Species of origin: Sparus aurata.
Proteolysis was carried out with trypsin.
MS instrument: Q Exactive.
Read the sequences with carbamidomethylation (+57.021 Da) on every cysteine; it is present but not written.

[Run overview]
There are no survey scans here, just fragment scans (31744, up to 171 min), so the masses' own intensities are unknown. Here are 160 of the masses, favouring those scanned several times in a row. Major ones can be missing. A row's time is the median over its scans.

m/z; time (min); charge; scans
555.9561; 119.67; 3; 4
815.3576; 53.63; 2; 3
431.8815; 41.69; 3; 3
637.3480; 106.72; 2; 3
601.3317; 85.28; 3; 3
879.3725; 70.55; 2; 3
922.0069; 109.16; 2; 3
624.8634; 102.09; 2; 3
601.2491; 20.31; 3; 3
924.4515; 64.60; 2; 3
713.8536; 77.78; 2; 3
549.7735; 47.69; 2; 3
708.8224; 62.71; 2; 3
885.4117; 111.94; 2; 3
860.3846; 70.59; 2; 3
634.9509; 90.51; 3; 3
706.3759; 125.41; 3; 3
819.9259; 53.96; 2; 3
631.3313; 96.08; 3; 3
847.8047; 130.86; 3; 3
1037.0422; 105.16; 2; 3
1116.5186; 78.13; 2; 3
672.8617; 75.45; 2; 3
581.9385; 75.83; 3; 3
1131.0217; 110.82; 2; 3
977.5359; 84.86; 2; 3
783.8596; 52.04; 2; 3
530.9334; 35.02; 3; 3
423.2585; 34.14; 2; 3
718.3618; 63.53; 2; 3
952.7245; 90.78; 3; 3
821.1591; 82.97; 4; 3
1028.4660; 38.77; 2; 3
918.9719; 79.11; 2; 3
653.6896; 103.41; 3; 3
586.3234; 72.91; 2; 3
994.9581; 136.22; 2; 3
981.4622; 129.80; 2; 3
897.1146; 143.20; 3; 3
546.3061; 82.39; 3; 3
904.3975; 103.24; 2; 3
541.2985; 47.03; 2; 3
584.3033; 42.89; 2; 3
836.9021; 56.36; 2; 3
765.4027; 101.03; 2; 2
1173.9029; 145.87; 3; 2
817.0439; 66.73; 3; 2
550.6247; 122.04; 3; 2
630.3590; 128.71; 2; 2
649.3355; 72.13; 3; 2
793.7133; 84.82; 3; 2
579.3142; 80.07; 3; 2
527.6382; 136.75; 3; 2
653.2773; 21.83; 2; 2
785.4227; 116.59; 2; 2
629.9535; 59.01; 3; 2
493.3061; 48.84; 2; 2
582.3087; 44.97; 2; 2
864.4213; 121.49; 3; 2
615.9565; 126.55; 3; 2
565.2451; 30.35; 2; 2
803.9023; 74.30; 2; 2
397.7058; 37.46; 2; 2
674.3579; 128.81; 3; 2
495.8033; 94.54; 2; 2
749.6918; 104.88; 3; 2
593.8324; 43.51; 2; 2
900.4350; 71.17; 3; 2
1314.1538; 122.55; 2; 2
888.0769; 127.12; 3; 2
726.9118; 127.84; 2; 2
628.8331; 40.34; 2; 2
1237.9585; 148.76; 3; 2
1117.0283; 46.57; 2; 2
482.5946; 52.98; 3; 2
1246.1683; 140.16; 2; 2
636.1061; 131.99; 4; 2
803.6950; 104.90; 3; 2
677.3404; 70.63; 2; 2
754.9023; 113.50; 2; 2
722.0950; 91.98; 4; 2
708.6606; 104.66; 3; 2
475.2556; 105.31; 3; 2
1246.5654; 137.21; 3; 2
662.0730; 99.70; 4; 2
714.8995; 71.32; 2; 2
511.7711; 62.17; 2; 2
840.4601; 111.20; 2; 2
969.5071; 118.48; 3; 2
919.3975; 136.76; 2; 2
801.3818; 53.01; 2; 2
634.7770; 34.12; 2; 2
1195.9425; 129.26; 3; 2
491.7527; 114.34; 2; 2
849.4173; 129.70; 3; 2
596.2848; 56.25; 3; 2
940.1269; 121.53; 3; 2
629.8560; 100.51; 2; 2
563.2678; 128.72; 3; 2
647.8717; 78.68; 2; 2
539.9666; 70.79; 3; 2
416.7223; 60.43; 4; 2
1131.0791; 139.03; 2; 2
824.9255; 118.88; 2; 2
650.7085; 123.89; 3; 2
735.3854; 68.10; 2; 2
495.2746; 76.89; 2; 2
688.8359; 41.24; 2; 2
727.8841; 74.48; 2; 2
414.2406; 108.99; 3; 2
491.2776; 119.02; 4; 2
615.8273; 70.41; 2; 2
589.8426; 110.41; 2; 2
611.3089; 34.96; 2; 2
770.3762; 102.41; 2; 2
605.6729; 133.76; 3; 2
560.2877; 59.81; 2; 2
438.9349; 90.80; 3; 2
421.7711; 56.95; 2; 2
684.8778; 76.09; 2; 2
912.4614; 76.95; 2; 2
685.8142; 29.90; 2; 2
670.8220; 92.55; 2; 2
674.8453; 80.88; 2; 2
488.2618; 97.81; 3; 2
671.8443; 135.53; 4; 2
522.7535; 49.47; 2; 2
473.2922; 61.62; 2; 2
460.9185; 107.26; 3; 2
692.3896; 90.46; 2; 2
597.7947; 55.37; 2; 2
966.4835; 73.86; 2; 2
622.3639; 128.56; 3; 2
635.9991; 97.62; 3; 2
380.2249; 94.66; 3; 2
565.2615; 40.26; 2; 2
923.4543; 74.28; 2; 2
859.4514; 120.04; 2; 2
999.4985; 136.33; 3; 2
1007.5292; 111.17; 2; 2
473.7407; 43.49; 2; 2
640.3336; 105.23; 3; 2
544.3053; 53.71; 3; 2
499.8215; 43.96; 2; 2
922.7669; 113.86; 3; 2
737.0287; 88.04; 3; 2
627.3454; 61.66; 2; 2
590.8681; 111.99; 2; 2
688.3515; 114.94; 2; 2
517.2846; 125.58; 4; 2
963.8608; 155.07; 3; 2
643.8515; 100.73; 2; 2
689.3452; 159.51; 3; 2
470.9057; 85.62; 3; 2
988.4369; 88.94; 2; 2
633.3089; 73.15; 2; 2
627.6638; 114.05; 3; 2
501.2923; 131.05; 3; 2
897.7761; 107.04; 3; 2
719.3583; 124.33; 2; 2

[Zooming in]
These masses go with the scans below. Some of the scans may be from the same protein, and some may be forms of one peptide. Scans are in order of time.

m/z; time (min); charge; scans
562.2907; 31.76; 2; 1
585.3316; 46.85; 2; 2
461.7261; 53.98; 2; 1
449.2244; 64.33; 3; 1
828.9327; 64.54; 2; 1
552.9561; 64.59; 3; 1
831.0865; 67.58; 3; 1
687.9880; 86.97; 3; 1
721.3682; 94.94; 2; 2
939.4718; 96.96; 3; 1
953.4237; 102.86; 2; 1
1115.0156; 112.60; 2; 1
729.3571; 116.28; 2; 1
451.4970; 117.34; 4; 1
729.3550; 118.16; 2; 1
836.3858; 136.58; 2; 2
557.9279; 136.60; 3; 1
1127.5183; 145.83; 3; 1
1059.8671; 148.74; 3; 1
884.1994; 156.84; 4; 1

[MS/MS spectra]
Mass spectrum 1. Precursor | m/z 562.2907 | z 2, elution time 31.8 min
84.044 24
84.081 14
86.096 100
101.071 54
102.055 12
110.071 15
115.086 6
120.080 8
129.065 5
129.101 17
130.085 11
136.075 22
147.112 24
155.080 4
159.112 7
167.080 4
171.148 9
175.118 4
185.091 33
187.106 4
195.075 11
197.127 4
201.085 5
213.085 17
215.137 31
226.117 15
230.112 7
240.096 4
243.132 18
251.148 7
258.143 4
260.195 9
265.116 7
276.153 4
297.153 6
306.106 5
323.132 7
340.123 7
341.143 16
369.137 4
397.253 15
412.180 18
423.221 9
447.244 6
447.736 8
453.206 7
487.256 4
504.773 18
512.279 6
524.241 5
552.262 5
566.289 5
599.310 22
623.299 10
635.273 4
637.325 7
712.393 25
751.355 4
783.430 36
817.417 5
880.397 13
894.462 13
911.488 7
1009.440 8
Fragment matches:
147.112,y1+ +K
260.195,y2+ +L
397.253,y3+ +H
512.279,y4+ +D
599.310,y5+ +S
712.393,y6+ +L
783.430,y7+ +A
911.488,y8+ +Q
504.773,y9++ +P
213.085,b2+ +DP
341.143,b3+ +Q
412.180,b4+ +A
129.101,y1-H2O+
130.085,y1-NH3+
894.462,y8-NH3+
447.244,y8-H2O++
447.736,y8-NH3++
195.075,b2-H2O+
323.132,b3-H2O+
185.091,a2+
226.117,internal-PQ
251.148,internal-HL
297.153,internal-PQA
340.123,internal-SDH
453.206,internal-LSDH
84.044,immonium Q-NH3
84.081,immonium K-NH3
86.096,immonium L/I
101.071,immonium Q
110.071,immonium H
Peptide matches:
1. DPQALSDHLK (very high)
From: Stress-induced-phosphoprotein 1 (STIP1, A0A671U2K8)

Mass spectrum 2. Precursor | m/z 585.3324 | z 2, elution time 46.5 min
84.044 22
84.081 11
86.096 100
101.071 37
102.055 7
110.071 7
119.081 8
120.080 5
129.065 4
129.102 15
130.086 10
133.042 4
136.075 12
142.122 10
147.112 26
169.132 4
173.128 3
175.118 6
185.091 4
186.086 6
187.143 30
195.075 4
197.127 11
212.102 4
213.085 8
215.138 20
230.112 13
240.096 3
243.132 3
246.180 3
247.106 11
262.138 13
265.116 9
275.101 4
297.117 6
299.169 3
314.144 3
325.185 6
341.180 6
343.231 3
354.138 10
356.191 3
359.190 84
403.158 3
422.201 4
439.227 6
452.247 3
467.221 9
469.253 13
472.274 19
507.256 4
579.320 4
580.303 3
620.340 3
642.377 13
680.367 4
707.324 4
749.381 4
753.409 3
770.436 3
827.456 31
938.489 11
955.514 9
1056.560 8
Fragment matches:
147.112,y1+ +K
262.138,y2+ +D
359.190,y3+ +P
472.274,y4+ +L
642.377,y6+ +GL
770.436,y7+ +Q
827.456,y8+ +G
955.514,y9+ +Q
1056.560,y10+ +T
215.138,b2+ +IT
129.102,y1-H2O+
130.086,y1-NH3+
341.180,y3-H2O+
753.409,y7-NH3+
938.489,y9-NH3+
469.253,y9-H2O++
197.127,b2-H2O+
325.185,b3-H2O+
680.367,b7-H2O+
187.143,a2+
185.091,internal-PD-CO
186.086,internal-QG
212.102,internal-TQ-H2O
213.085,internal-PD
230.112,internal-TQ
299.169,internal-QGL
314.144,internal-QGQ
356.191,internal-GQGL
84.044,immonium Q-NH3
84.081,immonium K-NH3
86.096,immonium L/I
101.071,immonium Q
Peptide matches:
1. ITQGQGLLPDK (very high)
From: Alcohol dehydrogenase class-3 (P79896)

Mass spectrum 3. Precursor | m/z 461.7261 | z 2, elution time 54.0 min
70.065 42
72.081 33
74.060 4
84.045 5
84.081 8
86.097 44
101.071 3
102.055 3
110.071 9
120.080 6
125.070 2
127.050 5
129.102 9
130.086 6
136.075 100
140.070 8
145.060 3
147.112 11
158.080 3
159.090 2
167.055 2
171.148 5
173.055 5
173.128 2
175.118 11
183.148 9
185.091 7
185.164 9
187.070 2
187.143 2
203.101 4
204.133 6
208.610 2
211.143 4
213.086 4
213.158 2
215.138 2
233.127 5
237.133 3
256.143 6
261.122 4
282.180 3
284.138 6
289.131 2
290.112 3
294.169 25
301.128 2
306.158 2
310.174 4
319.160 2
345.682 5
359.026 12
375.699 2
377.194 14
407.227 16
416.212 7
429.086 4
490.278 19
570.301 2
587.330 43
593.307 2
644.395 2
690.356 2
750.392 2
Fragment matches:
175.118,y1+ +R
306.158,y2+ +M
377.194,y3+ +A
490.278,y4+ +L
587.330,y5+ +P
294.169,y5++
750.392,y6+ +Y
375.699,y6++
173.055,b2+ +GD
289.131,y2-NH3+
570.301,y5-NH3+
145.060,a2+
183.148,internal-PL-CO
211.143,internal-PL
233.127,internal-YP-CO
261.122,internal-YP
282.180,internal-PLA
70.065,immonium P
86.097,immonium L/I
136.075,immonium Y
Peptide matches:
1. GDYPLAMR (very high)
From: Stress-induced-phosphoprotein 1 (STIP1, A0A671U2K8)

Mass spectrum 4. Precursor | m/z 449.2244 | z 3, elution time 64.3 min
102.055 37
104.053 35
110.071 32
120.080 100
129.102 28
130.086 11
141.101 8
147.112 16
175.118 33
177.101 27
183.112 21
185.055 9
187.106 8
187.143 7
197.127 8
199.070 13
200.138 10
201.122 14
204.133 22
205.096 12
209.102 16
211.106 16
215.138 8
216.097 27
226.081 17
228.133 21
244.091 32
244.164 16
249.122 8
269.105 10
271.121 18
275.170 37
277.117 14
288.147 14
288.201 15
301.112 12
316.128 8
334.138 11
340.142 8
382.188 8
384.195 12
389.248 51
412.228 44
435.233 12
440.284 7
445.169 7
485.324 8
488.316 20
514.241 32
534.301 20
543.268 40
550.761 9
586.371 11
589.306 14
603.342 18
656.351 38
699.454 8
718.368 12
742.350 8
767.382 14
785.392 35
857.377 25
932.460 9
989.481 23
Fragment matches:
147.112,y1+ +K
204.133,y2+ +G
275.170,y3+ +A
412.228,y4+ +H
543.268,y5+ +M
656.351,y6+ +L
785.392,y7+ +E
932.460,y8+ +F
989.481,y9+ +G
228.133,b2+ +IN
129.102,y1-H2O+
130.086,y1-NH3+
187.106,y2-NH3+
767.382,y7-H2O+
384.195,y7-H2O++
550.761,y10-H2O++
211.106,b2-NH3+
200.138,a2+
177.101,internal-GF-CO
205.096,internal-GF
209.102,internal-HA
216.097,internal-NE-CO
226.081,internal-NE-H2O
244.091,internal-NE
249.122,internal-FE-CO
269.105,internal-MH
277.117,internal-FE
301.112,internal-NEG
316.128,internal-EGF-H2O
334.138,internal-EGF
340.142,internal-MHA
382.188,internal-LMH
102.055,immonium E
104.053,immonium M
110.071,immonium H
120.080,immonium F
Peptide matches:
1. INEGFELMHAGK (very high)
From: Alcohol dehydrogenase class-3 (P79896)
Looks chimeric with: MRPELDDVTLR (3+), giving y1+ 175.118, b2+ 288.147, y2+ 288.201, y3+ 389.248, y4+ 488.316, b4+ 514.241, y5+ 603.342, y6+ 718.368, b6+ 742.350, b7+ 857.377

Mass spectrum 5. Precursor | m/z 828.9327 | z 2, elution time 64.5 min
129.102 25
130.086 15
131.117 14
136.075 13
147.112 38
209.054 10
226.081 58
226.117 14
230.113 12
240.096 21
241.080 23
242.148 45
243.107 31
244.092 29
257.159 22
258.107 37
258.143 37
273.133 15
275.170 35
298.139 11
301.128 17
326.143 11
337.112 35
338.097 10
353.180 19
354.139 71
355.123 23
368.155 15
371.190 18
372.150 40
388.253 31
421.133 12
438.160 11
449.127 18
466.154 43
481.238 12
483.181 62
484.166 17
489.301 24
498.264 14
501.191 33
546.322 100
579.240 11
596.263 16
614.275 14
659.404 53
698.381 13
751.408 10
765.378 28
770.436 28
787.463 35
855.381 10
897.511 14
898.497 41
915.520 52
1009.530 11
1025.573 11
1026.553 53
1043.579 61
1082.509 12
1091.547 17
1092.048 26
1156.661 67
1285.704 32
Fragment matches:
147.112,y1+ +K
275.170,y2+ +Q
388.253,y3+ +L
489.301,y4+ +T
546.322,y5+ +G
659.404,y6+ +L
787.463,y7+ +Q
915.520,y8+ +Q
1043.579,y9+ +Q
1156.661,y10+ +L
1285.704,y11+ +E
244.092,b2+ +EN
372.150,b3+ +Q
501.191,b4+ +E
614.275,b5+ +L
129.102,y1-H2O+
130.086,y1-NH3+
257.159,y2-H2O+
258.143,y2-NH3+
770.436,y7-NH3+
897.511,y8-H2O+
898.497,y8-NH3+
1025.573,y9-H2O+
1026.553,y9-NH3+
698.381,y12-H2O++
226.081,b2-H2O+
354.139,b3-H2O+
355.123,b3-NH3+
483.181,b4-H2O+
484.166,b4-NH3+
596.263,b5-H2O+
230.113,internal-QE-CO
240.096,internal-QE-H2O
242.148,internal-LQ
243.107,internal-NQ
258.107,internal-QE
353.180,internal-QEL-H2O
371.190,internal-QEL
498.264,internal-LQQQ
Peptide matches:
1. ENQELQQQLGTLQK (very high)
From: a variant or close relative of Diaphanous related formin 1 (DIAPH1, A0A671UCZ0)

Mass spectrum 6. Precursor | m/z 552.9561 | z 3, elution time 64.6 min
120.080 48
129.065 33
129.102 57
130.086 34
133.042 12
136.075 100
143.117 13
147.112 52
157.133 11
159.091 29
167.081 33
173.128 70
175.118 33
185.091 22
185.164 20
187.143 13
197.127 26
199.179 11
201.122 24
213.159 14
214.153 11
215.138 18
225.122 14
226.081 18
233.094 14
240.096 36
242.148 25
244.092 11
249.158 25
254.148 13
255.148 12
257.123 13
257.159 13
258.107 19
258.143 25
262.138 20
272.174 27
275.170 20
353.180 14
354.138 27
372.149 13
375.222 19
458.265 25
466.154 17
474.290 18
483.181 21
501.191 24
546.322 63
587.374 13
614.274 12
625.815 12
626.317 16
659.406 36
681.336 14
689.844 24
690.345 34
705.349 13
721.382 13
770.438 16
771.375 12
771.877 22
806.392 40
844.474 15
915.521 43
The same neutral mass as scan 5, at another charge and at about the same time. Shared peaks include that scan's b3+, b4+, b5+, y1+, y2+, y5+, y6+ and y8+.
Fragment matches:
147.112,y1+ +K
275.170,y2+ +Q
546.322,y5+ +GTL
659.406,y6+ +L
915.521,y8+ +QQ
458.265,y8++
244.092,b2+ +EN
372.149,b3+ +Q
501.191,b4+ +E
614.274,b5+ +L
129.102,y1-H2O+
130.086,y1-NH3+
257.159,y2-H2O+
258.143,y2-NH3+
770.438,y7-NH3+
226.081,b2-H2O+
354.138,b3-H2O+
483.181,b4-H2O+
Peptide matches:
1. ENQELQQQLGTLQK (very high)
From: a variant or close relative of Diaphanous related formin 1 (DIAPH1, A0A671UCZ0)

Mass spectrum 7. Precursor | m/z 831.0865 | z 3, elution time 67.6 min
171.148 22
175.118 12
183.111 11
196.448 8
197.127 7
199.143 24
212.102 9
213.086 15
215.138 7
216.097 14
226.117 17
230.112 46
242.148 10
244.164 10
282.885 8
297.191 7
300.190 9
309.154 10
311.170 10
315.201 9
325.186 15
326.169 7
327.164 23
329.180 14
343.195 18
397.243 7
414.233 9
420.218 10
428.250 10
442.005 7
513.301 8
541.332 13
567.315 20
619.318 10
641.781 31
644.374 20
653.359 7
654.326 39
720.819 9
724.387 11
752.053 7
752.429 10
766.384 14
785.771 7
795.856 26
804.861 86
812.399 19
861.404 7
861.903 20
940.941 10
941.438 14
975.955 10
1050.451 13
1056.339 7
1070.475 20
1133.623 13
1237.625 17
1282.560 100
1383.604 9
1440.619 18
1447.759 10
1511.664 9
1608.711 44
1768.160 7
Fragment matches:
175.118,y1+ +R
420.218,y4+ +SAS
654.326,y6+ +PH
812.399,y8+ +GT
941.438,y9+ +E
1070.475,y10+ +E
1282.560,y12+ +PD
641.781,y12++
1383.604,y13+ +T
1440.619,y14+ +G
720.819,y14++
1511.664,y15+ +A
1608.711,y16+ +P
804.861,y16++
861.404,y17++ +L
975.955,y20++ +AGT
199.143,b2+ +VV
300.190,b3+ +T
428.250,b4+ +Q
541.332,b5+ +L
795.856,y16-H2O++
752.429,b8-H2O+
171.148,a2+
197.127,internal-TL-H2O
212.102,internal-TQ-H2O
213.086,internal-PD
215.138,internal-TL
226.117,internal-PAG
230.112,internal-TQ
242.148,internal-QL
311.170,internal-VTQ-H2O
325.186,internal-TQL-H2O
327.164,internal-PAGT
329.180,internal-VTQ
343.195,internal-TQL
414.233,internal-TQLA
Peptide matches:
1. VVTQLAGTLPAGTPDEEGTPHSASR (very high)
From: BCAS3 microtubule associated cell migration factor (BCAS3, A0A671VH73)

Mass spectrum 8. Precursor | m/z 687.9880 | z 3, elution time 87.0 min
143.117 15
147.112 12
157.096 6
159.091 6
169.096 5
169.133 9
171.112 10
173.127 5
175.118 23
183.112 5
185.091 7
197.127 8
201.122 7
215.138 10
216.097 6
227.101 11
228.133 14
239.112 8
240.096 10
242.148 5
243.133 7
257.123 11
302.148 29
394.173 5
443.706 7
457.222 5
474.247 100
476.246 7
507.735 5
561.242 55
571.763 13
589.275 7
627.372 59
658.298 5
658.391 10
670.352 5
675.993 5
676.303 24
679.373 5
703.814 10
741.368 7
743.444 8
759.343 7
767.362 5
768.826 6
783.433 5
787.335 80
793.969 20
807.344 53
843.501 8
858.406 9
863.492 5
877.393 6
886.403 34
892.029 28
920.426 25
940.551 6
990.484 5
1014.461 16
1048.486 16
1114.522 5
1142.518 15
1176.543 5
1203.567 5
Fragment matches:
175.118,y1+ +R
474.247,y4+ +PAM
589.275,y5+ +D
676.303,y6+ +S
807.344,y7+ +M
920.426,y8+ +I
1048.486,y9+ +Q
1176.543,y10+ +Q
561.242,b5+
658.298,b6+ +P
787.335,b7+ +E
394.173,b7++
886.403,b8+ +V
443.706,b8++
1014.461,b9+ +Q
507.735,b9++
1142.518,b10+ +Q
571.763,b10++
457.222,y4-NH3+
759.343,a7+
858.406,a8+
1114.522,a10+
169.096,internal-PA
227.101,internal-PE
228.133,internal-VQ
242.148,internal-QI
257.123,internal-QQ
Peptide matches:
1. RAMSDPEVQQIMSDPAMR (very high)
From: Stress-induced-phosphoprotein 1 (STIP1, A0A671U2K8)

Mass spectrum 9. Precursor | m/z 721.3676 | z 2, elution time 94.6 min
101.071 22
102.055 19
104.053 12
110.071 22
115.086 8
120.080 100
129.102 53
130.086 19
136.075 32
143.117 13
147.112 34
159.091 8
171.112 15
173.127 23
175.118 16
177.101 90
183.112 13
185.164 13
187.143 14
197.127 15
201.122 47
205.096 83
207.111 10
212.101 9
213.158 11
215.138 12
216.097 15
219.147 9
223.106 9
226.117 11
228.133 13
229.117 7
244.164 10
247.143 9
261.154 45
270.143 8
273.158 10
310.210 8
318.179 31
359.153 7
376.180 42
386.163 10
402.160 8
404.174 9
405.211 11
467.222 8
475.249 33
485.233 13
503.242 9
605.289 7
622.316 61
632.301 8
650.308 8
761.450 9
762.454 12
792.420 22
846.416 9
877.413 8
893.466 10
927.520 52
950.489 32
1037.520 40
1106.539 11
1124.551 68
Fragment matches:
147.112,y1+ +K
261.154,y2+ +N
376.180,y3+ +D
475.249,y4+ +V
622.316,y5+ +F
792.420,y7+ +AV
893.466,y8+ +T
950.489,y9+ +G
1037.520,y10+ +S
1124.551,y11+ +S
205.096,b2+ +GF
318.179,b3+ +I
405.211,b4+ +S
650.308,b7+ +SGT
129.102,y1-H2O+
130.086,y1-NH3+
359.153,y3-NH3+
605.289,y5-NH3+
1106.539,y11-H2O+
632.301,b7-H2O+
177.101,a2+
143.117,internal-AV-CO
171.112,internal-AV
173.127,internal-IS-CO
183.112,internal-IS-H2O
201.122,internal-IS
219.147,internal-VF-CO
247.143,internal-VF
120.080,immonium F
Peptide matches:
1. GFISSGTAVFVDNK (very high)
From: a variant or close relative of Thyroxine-binding globulin (LOC115581111, A0A671VW10)

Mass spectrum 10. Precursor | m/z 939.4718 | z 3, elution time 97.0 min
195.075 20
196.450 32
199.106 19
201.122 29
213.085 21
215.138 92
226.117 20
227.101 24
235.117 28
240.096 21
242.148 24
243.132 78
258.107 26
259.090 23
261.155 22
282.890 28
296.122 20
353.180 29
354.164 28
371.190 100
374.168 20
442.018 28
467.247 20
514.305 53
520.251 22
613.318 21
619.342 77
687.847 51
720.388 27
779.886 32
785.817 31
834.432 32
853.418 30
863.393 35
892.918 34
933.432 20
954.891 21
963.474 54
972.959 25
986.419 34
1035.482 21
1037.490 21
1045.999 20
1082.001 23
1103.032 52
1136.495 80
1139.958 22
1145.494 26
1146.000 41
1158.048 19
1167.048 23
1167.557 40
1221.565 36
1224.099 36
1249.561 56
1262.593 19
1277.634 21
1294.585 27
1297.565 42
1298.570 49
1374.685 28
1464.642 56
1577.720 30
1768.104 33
Fragment matches:
619.342,y5+
720.388,y6+ +T
834.432,y7+ +N
963.474,y8+ +E
1464.642,y12+
1577.720,y13+ +I
853.418,y14++ +K
1045.999,y17++ +EQQ
1167.048,y19++ +EL
243.132,b2+ +LE
371.190,b3+ +Q
613.318,b5+ +LE
972.959,y16-NH3++
1037.490,y17-NH3++
1158.048,y19-H2O++
353.180,b3-H2O+
354.164,b3-NH3+
467.247,b4-NH3+
215.138,a2+
374.168,internal-PEF
1167.557,y19++ iso1
Peptide matches:
1. LEQLELEQQKIDEEQENTPEFVK (high)
From: Family with sequence similarity 107 member B (fam107b, A0A671VKJ3)

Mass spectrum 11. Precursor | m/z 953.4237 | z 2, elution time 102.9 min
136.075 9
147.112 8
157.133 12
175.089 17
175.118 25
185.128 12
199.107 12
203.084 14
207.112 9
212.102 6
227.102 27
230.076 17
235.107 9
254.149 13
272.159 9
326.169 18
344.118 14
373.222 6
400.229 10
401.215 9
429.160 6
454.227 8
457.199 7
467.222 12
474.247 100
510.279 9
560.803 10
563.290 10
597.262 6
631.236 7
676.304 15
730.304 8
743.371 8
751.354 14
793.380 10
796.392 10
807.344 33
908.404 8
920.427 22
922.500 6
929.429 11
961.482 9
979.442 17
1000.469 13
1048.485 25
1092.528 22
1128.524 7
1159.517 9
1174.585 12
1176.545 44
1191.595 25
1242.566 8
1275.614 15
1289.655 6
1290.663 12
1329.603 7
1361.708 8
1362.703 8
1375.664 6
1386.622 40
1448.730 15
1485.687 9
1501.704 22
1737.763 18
Against scan 8, this peptide measures about 156.11 Da lighter. Shared peaks include that scan's y1+, y4+, y6+, y7+, y8+, y9+ and y10+. Shifted by that mass: that scan's b7+ to 631.236 (b6+ here), b8+ to 730.304 (b7+ here).
Fragment matches:
175.118,y1+ +R
474.247,y4+ +PAM
676.304,y6+ +SD
807.344,y7+ +M
920.427,y8+ +I
1048.485,y9+ +Q
1176.545,y10+ +Q
1275.614,y11+ +V
1501.704,y13+ +PE
751.354,y13++
203.084,b2+ +AM
631.236,b6+
730.304,b7+ +V
1159.517,y10-NH3+
175.089,a2+
326.169,internal-PEV
429.160,internal-SDPE
454.227,internal-PEVQ
Peptide matches:
1. AMSDPEVQQIMSDPAMR (high)
From: Stress-induced-phosphoprotein 1 (STIP1, A0A671U2K8)
Looks chimeric with: NDNLSAVVIADTEYPQR (2+), giving b2+ 230.076, b3+ 344.118, y3+ 400.229, b4+ 457.199, y4+ 563.290, y6+ 793.380, y7+ 908.404, y8+ 979.442, y9+ 1092.528, y10+ 1191.595, y11+ 1290.663, y13+ 1448.730

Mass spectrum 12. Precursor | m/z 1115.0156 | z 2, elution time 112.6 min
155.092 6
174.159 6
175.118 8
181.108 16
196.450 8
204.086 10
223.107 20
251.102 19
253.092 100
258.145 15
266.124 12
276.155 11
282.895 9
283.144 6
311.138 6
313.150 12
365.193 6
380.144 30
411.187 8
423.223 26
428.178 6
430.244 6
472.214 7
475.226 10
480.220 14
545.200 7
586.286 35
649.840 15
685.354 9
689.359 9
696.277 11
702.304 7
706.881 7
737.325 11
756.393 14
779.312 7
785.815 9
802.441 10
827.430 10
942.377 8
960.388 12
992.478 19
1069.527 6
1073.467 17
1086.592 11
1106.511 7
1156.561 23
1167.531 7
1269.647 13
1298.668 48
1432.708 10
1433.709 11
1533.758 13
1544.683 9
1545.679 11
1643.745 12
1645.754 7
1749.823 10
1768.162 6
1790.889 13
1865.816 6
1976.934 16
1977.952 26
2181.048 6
Fragment matches:
276.155,y2+ +EK
423.223,y3+ +F
586.286,y4+ +Y
685.354,y5+ +V
756.393,y6+ +A
827.430,y7+ +A
1069.527,y9+ +NQ
1156.561,y10+ +S
1269.647,y11+ +I
1432.708,y12+ +Y
1533.758,y13+ +T
1976.934,y17+
253.092,b2+ +HD
696.277,b6+
960.388,b8+ +TY
1073.467,b9+ +I
737.325,b13++
1544.683,b14+ +A
1643.745,b15+ +V
258.145,y2-H2O+
779.312,b7-H2O+
942.377,b8-H2O+
1106.511,prec-NH3++
283.144,internal-YF-CO
311.138,internal-YF
313.150,internal-PTN
428.178,internal-DPTN
1433.709,y12+ iso1
1545.679,b14+ iso1
1977.952,y17+ iso1
Peptide matches:
1. HDPTNMTYISNQAAVYFEK (very high)
From: Stress-induced-phosphoprotein 1 (STIP1, A0A671U2K8)

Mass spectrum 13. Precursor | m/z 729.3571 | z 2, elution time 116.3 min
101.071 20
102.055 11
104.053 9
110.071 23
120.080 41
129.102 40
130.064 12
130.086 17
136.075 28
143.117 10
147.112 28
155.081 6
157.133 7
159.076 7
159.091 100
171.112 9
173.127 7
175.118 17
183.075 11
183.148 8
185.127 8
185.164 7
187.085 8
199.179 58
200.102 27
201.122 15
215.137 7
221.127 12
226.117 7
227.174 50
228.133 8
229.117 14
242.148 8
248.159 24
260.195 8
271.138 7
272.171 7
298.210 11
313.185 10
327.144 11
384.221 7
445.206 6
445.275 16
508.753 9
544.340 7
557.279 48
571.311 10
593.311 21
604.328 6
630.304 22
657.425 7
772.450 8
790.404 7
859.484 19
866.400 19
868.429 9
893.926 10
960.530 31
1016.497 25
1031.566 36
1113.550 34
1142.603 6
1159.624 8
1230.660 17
Fragment matches:
147.112,y1+ +K
248.159,y2+ +T
604.328,y5+ +LQD
790.404,y6+ +W
1016.497,y8+ +PE
508.753,y8++
1113.550,y9+ +P
557.279,y9++
159.076,b2+ +AS
129.102,y1-H2O+
130.086,y1-NH3+
327.144,b3-H2O+
101.071,immonium Q
102.055,immonium E
159.091,immonium W
Peptide matches:
1. ASWPPEWLQDTK (very high)
From: Glutathione S-transferase rho (LOC115578778, A0A671U187)
Looks chimeric with: ILAQATSDLVNAIK (2+), giving b2+ 227.174, y2+ 260.195, b3+ 298.210, y4+ 445.275, y5+ 544.340, y6+ 657.425, y7+ 772.450, y8+ 859.484, y9+ 960.530, y10+ 1031.566, y11+ 1159.624, y12+ 1230.660

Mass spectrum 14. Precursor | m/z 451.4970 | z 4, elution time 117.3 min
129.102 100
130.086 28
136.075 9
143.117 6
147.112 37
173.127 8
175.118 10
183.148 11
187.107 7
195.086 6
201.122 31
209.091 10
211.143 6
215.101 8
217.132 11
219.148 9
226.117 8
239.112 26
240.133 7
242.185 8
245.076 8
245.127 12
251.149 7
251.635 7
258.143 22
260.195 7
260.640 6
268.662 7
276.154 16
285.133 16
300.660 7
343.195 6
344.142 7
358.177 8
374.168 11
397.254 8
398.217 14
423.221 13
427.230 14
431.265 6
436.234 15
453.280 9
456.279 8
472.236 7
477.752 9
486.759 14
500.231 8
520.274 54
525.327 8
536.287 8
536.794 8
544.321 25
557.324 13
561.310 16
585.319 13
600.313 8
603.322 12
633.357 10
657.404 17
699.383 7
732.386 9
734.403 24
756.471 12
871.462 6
Fragment matches:
147.112,y1+ +K
276.154,y2+ +E
423.221,y3+ +F
520.274,y4+ +P
260.640,y4++
633.357,y5+ +L
734.403,y6+ +T
871.462,y7+ +H
436.234,y7++
486.759,y8++ +T
536.287,y9++ +V
242.185,b2+ +LK
456.279,b4+ +VD
585.319,b5+ +E
732.386,b6+ +F
129.102,y1-H2O+
130.086,y1-NH3+
258.143,y2-H2O+
251.635,y4-H2O++
427.230,y7-H2O++
477.752,y8-H2O++
557.324,a5+
343.195,internal-KVD
344.142,internal-VDE
374.168,internal-PFE
472.236,internal-KVDE
536.794,y9++ iso1
Peptide matches:
1. LKVDEFVTHTLPFEK (very high)
From: Alcohol dehydrogenase class-3 (P79896)

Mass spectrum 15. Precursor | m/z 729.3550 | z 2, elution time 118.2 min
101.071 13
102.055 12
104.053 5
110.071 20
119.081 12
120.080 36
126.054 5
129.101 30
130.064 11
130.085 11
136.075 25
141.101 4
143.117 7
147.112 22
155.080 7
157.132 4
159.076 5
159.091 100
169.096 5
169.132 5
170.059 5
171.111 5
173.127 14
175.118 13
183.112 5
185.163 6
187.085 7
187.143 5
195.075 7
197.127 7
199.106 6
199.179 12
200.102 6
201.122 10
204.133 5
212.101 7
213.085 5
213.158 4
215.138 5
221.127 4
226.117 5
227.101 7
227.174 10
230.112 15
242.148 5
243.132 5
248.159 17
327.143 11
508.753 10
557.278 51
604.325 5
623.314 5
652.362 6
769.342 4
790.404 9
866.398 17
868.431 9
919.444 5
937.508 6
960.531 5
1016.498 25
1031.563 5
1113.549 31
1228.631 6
The same precursor as scan 13, but 2 min later. Recurring here: that scan's y1+, y2+, y5+, y6+, y8+, y8++, y9+ and y9++.
Fragment matches:
147.112,y1+ +K
248.159,y2+ +T
604.325,y5+ +LQD
790.404,y6+ +W
919.444,y7+ +E
1016.498,y8+ +P
508.753,y8++
1113.549,y9+ +P
557.278,y9++
159.076,b2+ +AS
129.101,y1-H2O+
130.085,y1-NH3+
327.143,b3-H2O+
199.106,internal-PE-CO
227.101,internal-PE
242.148,internal-LQ
623.314,internal-PPEWL
769.342,internal-PEWLQD
101.071,immonium Q
102.055,immonium E
159.091,immonium W
Peptide matches:
1. ASWPPEWLQDTK (very high)
From: Glutathione S-transferase rho (LOC115578778, A0A671U187)

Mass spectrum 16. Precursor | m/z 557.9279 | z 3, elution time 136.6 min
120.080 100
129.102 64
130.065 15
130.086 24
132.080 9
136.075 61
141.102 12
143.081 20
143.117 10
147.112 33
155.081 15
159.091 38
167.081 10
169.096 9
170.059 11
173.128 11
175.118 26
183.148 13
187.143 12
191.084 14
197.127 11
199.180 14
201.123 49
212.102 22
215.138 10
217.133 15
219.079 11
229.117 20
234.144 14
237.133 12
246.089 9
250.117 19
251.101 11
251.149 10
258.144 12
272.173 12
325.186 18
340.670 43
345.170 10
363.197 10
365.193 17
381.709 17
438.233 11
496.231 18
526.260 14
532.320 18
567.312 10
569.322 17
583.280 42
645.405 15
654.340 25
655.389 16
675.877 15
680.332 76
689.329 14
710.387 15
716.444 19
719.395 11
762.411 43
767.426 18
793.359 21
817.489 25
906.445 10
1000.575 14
Fragment matches:
147.112,y1+ +K
438.233,y3+ +YQ
762.411,y6+ +PNL
381.709,y6++
219.079,b2+ +SM
129.102,y1-H2O+
130.086,y1-NH3+
258.144,y2-NH3+
191.084,a2+
325.186,internal-PNL
120.080,immonium F
136.075,immonium Y
Peptide matches:
1. SMMNPFAMPNLYQK (high)
From: Stress-induced-phosphoprotein 1 (STIP1, A0A671U2K8)
Looks chimeric with: NLHMPAEIISYVASK (3+), giving y2+ 234.144, b3+ 365.193, b4+ 496.231, y5+ 567.312, y6+ 654.340, y7+ 767.426, b7+ 793.359, b8+ 906.445

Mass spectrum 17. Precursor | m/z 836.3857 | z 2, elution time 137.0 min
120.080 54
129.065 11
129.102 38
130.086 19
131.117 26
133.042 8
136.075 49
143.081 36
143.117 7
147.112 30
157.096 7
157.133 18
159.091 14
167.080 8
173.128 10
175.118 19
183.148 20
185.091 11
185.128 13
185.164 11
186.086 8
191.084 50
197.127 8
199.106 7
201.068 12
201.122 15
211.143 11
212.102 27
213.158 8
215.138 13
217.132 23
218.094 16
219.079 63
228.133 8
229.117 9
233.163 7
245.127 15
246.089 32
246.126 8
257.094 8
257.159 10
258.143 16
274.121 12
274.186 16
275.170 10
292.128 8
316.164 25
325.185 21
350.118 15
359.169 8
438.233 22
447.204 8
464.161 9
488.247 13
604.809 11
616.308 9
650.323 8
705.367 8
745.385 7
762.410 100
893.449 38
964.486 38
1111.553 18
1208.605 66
Same neutral mass as scan 16, at another charge and at about the same time. The peaks in common include that scan's b2+, y1+, y3+ and y6+.
Fragment matches:
147.112,y1+ +K
275.170,y2+ +Q
438.233,y3+ +Y
762.410,y6+ +PNL
893.449,y7+ +M
964.486,y8+ +A
1111.553,y9+ +F
1208.605,y10+ +P
604.809,y10++
219.079,b2+ +SM
350.118,b3+ +M
464.161,b4+ +N
129.102,y1-H2O+
130.086,y1-NH3+
257.159,y2-H2O+
258.143,y2-NH3+
745.385,y6-NH3+
201.068,b2-H2O+
191.084,a2+
212.102,internal-NP
217.132,internal-PF-CO
218.094,internal-MN-CO
228.133,internal-NL
245.127,internal-PF
246.089,internal-MN
292.128,internal-YQ
316.164,internal-PFA
325.185,internal-PNL
359.169,internal-NPF
447.204,internal-PFAM
488.247,internal-PNLY
616.308,internal-PNLYQ
120.080,immonium F
136.075,immonium Y
Peptide matches:
1. SMMNPFAMPNLYQK (very high)
From: Stress-induced-phosphoprotein 1 (STIP1, A0A671U2K8)

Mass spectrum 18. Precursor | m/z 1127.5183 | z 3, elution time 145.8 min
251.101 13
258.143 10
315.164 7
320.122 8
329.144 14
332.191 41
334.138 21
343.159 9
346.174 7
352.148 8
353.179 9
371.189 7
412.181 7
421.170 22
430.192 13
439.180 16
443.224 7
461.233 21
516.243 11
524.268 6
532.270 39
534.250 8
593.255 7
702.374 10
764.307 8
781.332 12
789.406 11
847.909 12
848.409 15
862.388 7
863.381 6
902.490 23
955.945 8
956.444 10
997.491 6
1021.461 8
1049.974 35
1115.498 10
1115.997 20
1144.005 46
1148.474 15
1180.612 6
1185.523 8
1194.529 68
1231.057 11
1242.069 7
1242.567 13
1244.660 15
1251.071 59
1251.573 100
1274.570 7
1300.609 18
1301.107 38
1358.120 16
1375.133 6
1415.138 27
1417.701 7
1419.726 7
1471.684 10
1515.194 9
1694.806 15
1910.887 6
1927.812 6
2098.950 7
Fragment matches:
332.191,y3+ +GQK
461.233,y4+ +E
532.270,y5+ +A
702.374,y7+ +GI
789.406,y8+ +S
902.490,y9+ +L
1244.660,y12+ +RAD
1694.806,y16+
847.909,y16++
1910.887,y18+ +TD
955.945,y18++
1021.461,y19++ +M
2098.950,y20+ +G
1049.974,y20++
1115.498,y21++ +M
1144.005,y22++ +G
1194.529,y23++ +T
1251.071,y24++ +L
1300.609,y25++ +V
1358.120,y26++ +D
1415.138,y27++ +N
1471.684,y28++ +L
1515.194,y29++ +S
352.148,b3+ +TSY
439.180,b4+ +S
781.332,b7+ +LND
258.143,y2-NH3+
315.164,y3-NH3+
443.224,y4-H2O+
1185.523,y23-H2O++
1242.069,y24-H2O++
1242.567,y24-NH3++
334.138,b3-H2O+
421.170,b4-H2O+
534.250,b5-H2O+
764.307,b7-NH3+
862.388,b8-H2O+
863.381,b8-NH3+
251.101,internal-SY
320.122,internal-FGD
329.144,internal-NDV
343.159,internal-LND
371.189,internal-GIAE
430.192,internal-SLND
848.409,y16++ iso1
956.444,y18++ iso1
1115.997,y21++ iso1
1251.573,y24++ iso1
1301.107,y25++ iso1
Peptide matches:
1. TSYSLNDVLTGMGMTDMFGDRADLSGIAEGQK (very high)
From: Thyroxine-binding globulin (LOC115581111, A0A671VW10)

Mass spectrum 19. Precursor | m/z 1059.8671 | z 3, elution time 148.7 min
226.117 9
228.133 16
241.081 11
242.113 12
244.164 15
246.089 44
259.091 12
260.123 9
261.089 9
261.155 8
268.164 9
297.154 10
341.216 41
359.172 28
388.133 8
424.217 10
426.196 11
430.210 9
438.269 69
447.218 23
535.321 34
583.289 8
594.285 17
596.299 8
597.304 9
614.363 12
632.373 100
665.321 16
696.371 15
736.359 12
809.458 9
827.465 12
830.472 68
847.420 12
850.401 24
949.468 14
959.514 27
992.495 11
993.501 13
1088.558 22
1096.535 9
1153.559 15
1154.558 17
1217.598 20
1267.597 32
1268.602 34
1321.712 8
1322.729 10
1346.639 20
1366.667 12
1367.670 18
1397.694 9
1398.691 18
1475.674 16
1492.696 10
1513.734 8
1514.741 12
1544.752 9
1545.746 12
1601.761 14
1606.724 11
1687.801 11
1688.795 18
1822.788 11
Fragment matches:
244.164,y2+ +PK
341.216,y3+ +P
438.269,y4+ +P
535.321,y5+ +P
268.164,y5++
632.373,y6+ +P
830.472,y8+ +PT
959.514,y9+ +E
1088.558,y10+ +E
1217.598,y11+ +E
1346.639,y12+ +E
1475.674,y13+ +E
1606.724,y14+ +M
1822.788,y16+ +SE
827.465,b8-H2O+
228.133,internal-LN
241.081,internal-EE-H2O
259.091,internal-EE
261.089,internal-EM
388.133,internal-EEE
Peptide matches:
1. VMTTLSVLLGLNLSEMEEEEEPTPPPPPK (high)
From: Stress-induced-phosphoprotein 1 (STIP1, A0A671U2K8)

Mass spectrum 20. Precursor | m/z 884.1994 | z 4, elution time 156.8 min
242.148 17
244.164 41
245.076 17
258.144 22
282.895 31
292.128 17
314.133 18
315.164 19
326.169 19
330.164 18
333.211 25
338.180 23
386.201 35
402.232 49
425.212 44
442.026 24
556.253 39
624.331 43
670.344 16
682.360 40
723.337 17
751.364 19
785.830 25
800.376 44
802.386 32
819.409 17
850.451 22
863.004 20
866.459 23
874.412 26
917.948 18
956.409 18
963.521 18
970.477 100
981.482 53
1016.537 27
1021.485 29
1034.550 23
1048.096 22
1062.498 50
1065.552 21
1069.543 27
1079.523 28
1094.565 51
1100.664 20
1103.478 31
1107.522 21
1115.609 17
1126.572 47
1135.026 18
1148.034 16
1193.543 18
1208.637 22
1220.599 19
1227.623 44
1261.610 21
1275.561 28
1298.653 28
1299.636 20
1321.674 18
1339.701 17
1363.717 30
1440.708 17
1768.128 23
Fragment matches:
338.180,y2+ +YR
425.212,y3+ +S
556.253,y4+ +M
800.376,y6+ +ML
970.477,y8+ +GI
1069.543,y9+ +V
1126.572,y10+ +G
1227.623,y11+ +T
1298.653,y12+ +A
326.169,y5-H2O++
624.331,b12-NH3++
258.144,internal-AVS
315.164,internal-ATAA
330.164,internal-TLD
Peptide matches:
1. LAVSEVVH[+15.9949]QATLDVDEAGATAAAATGVGIMLMSYR (high)
From: Thyroxine-binding globulin (LOC115581111, A0A671VW10)

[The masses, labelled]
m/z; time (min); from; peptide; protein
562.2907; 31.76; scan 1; DPQALSDHLK; STIP1
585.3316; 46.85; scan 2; ITQGQGLLPDK; Alcohol dehydrogenase class-3 (P79896)
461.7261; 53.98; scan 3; GDYPLAMR; STIP1
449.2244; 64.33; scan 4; INEGFELMHAGK; Alcohol dehydrogenase class-3 (P79896)
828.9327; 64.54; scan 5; ENQELQQQLGTLQK; a variant or close relative of DIAPH1
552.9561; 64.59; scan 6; ENQELQQQLGTLQK; a variant or close relative of DIAPH1
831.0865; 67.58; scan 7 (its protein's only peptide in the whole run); VVTQLAGTLPAGTPDEEGTPHSASR; BCAS3 (rests on one peptide)
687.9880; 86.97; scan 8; RAMSDPEVQQIMSDPAMR; STIP1
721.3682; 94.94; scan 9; GFISSGTAVFVDNK; a variant or close relative of Thyroxine-binding globulin (A0A671VW10)
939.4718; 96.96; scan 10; LEQLELEQQKIDEEQENTPEFVK; fam107b
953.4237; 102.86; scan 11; AMSDPEVQQIMSDPAMR; STIP1
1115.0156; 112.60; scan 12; HDPTNMTYISNQAAVYFEK; STIP1
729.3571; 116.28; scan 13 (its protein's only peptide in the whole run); ASWPPEWLQDTK; Glutathione S-transferase rho (A0A671U187) (rests on one peptide)
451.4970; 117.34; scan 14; LKVDEFVTHTLPFEK; Alcohol dehydrogenase class-3 (P79896)
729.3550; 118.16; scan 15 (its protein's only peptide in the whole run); ASWPPEWLQDTK; Glutathione S-transferase rho (A0A671U187) (rests on one peptide)
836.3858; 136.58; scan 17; SMMNPFAMPNLYQK; STIP1
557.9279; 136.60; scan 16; SMMNPFAMPNLYQK; STIP1
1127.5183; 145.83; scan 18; TSYSLNDVLTGMGMTDMFGDRADLSGIAEGQK; Thyroxine-binding globulin (A0A671VW10)
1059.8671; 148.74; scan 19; VMTTLSVLLGLNLSEMEEEEEPTPPPPPK; STIP1
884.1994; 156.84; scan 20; LAVSEVVH[+15.9949]QATLDVDEAGATAAAATGVGIMLMSYR; Thyroxine-binding globulin (A0A671VW10)

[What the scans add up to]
- Scans 1, 3, 8, 11, 12, 16, 17 and 19: 7 peptides of Stress-induced-phosphoprotein 1 (STIP1, A0A671U2K8). These scans cover residues 151-164, 203-231, 281-299, 401-408, 515-532 and 541-550 of its 570 residues.
- Scans 2, 4 and 14: 3 peptides of Alcohol dehydrogenase class-3 (P79896). These scans cover residues 118-128 and 342-368 of its 376 residues.
- Scans 9, 18 and 20: 3 peptides of Thyroxine-binding globulin (LOC115581111, A0A671VW10) or of its close relatives.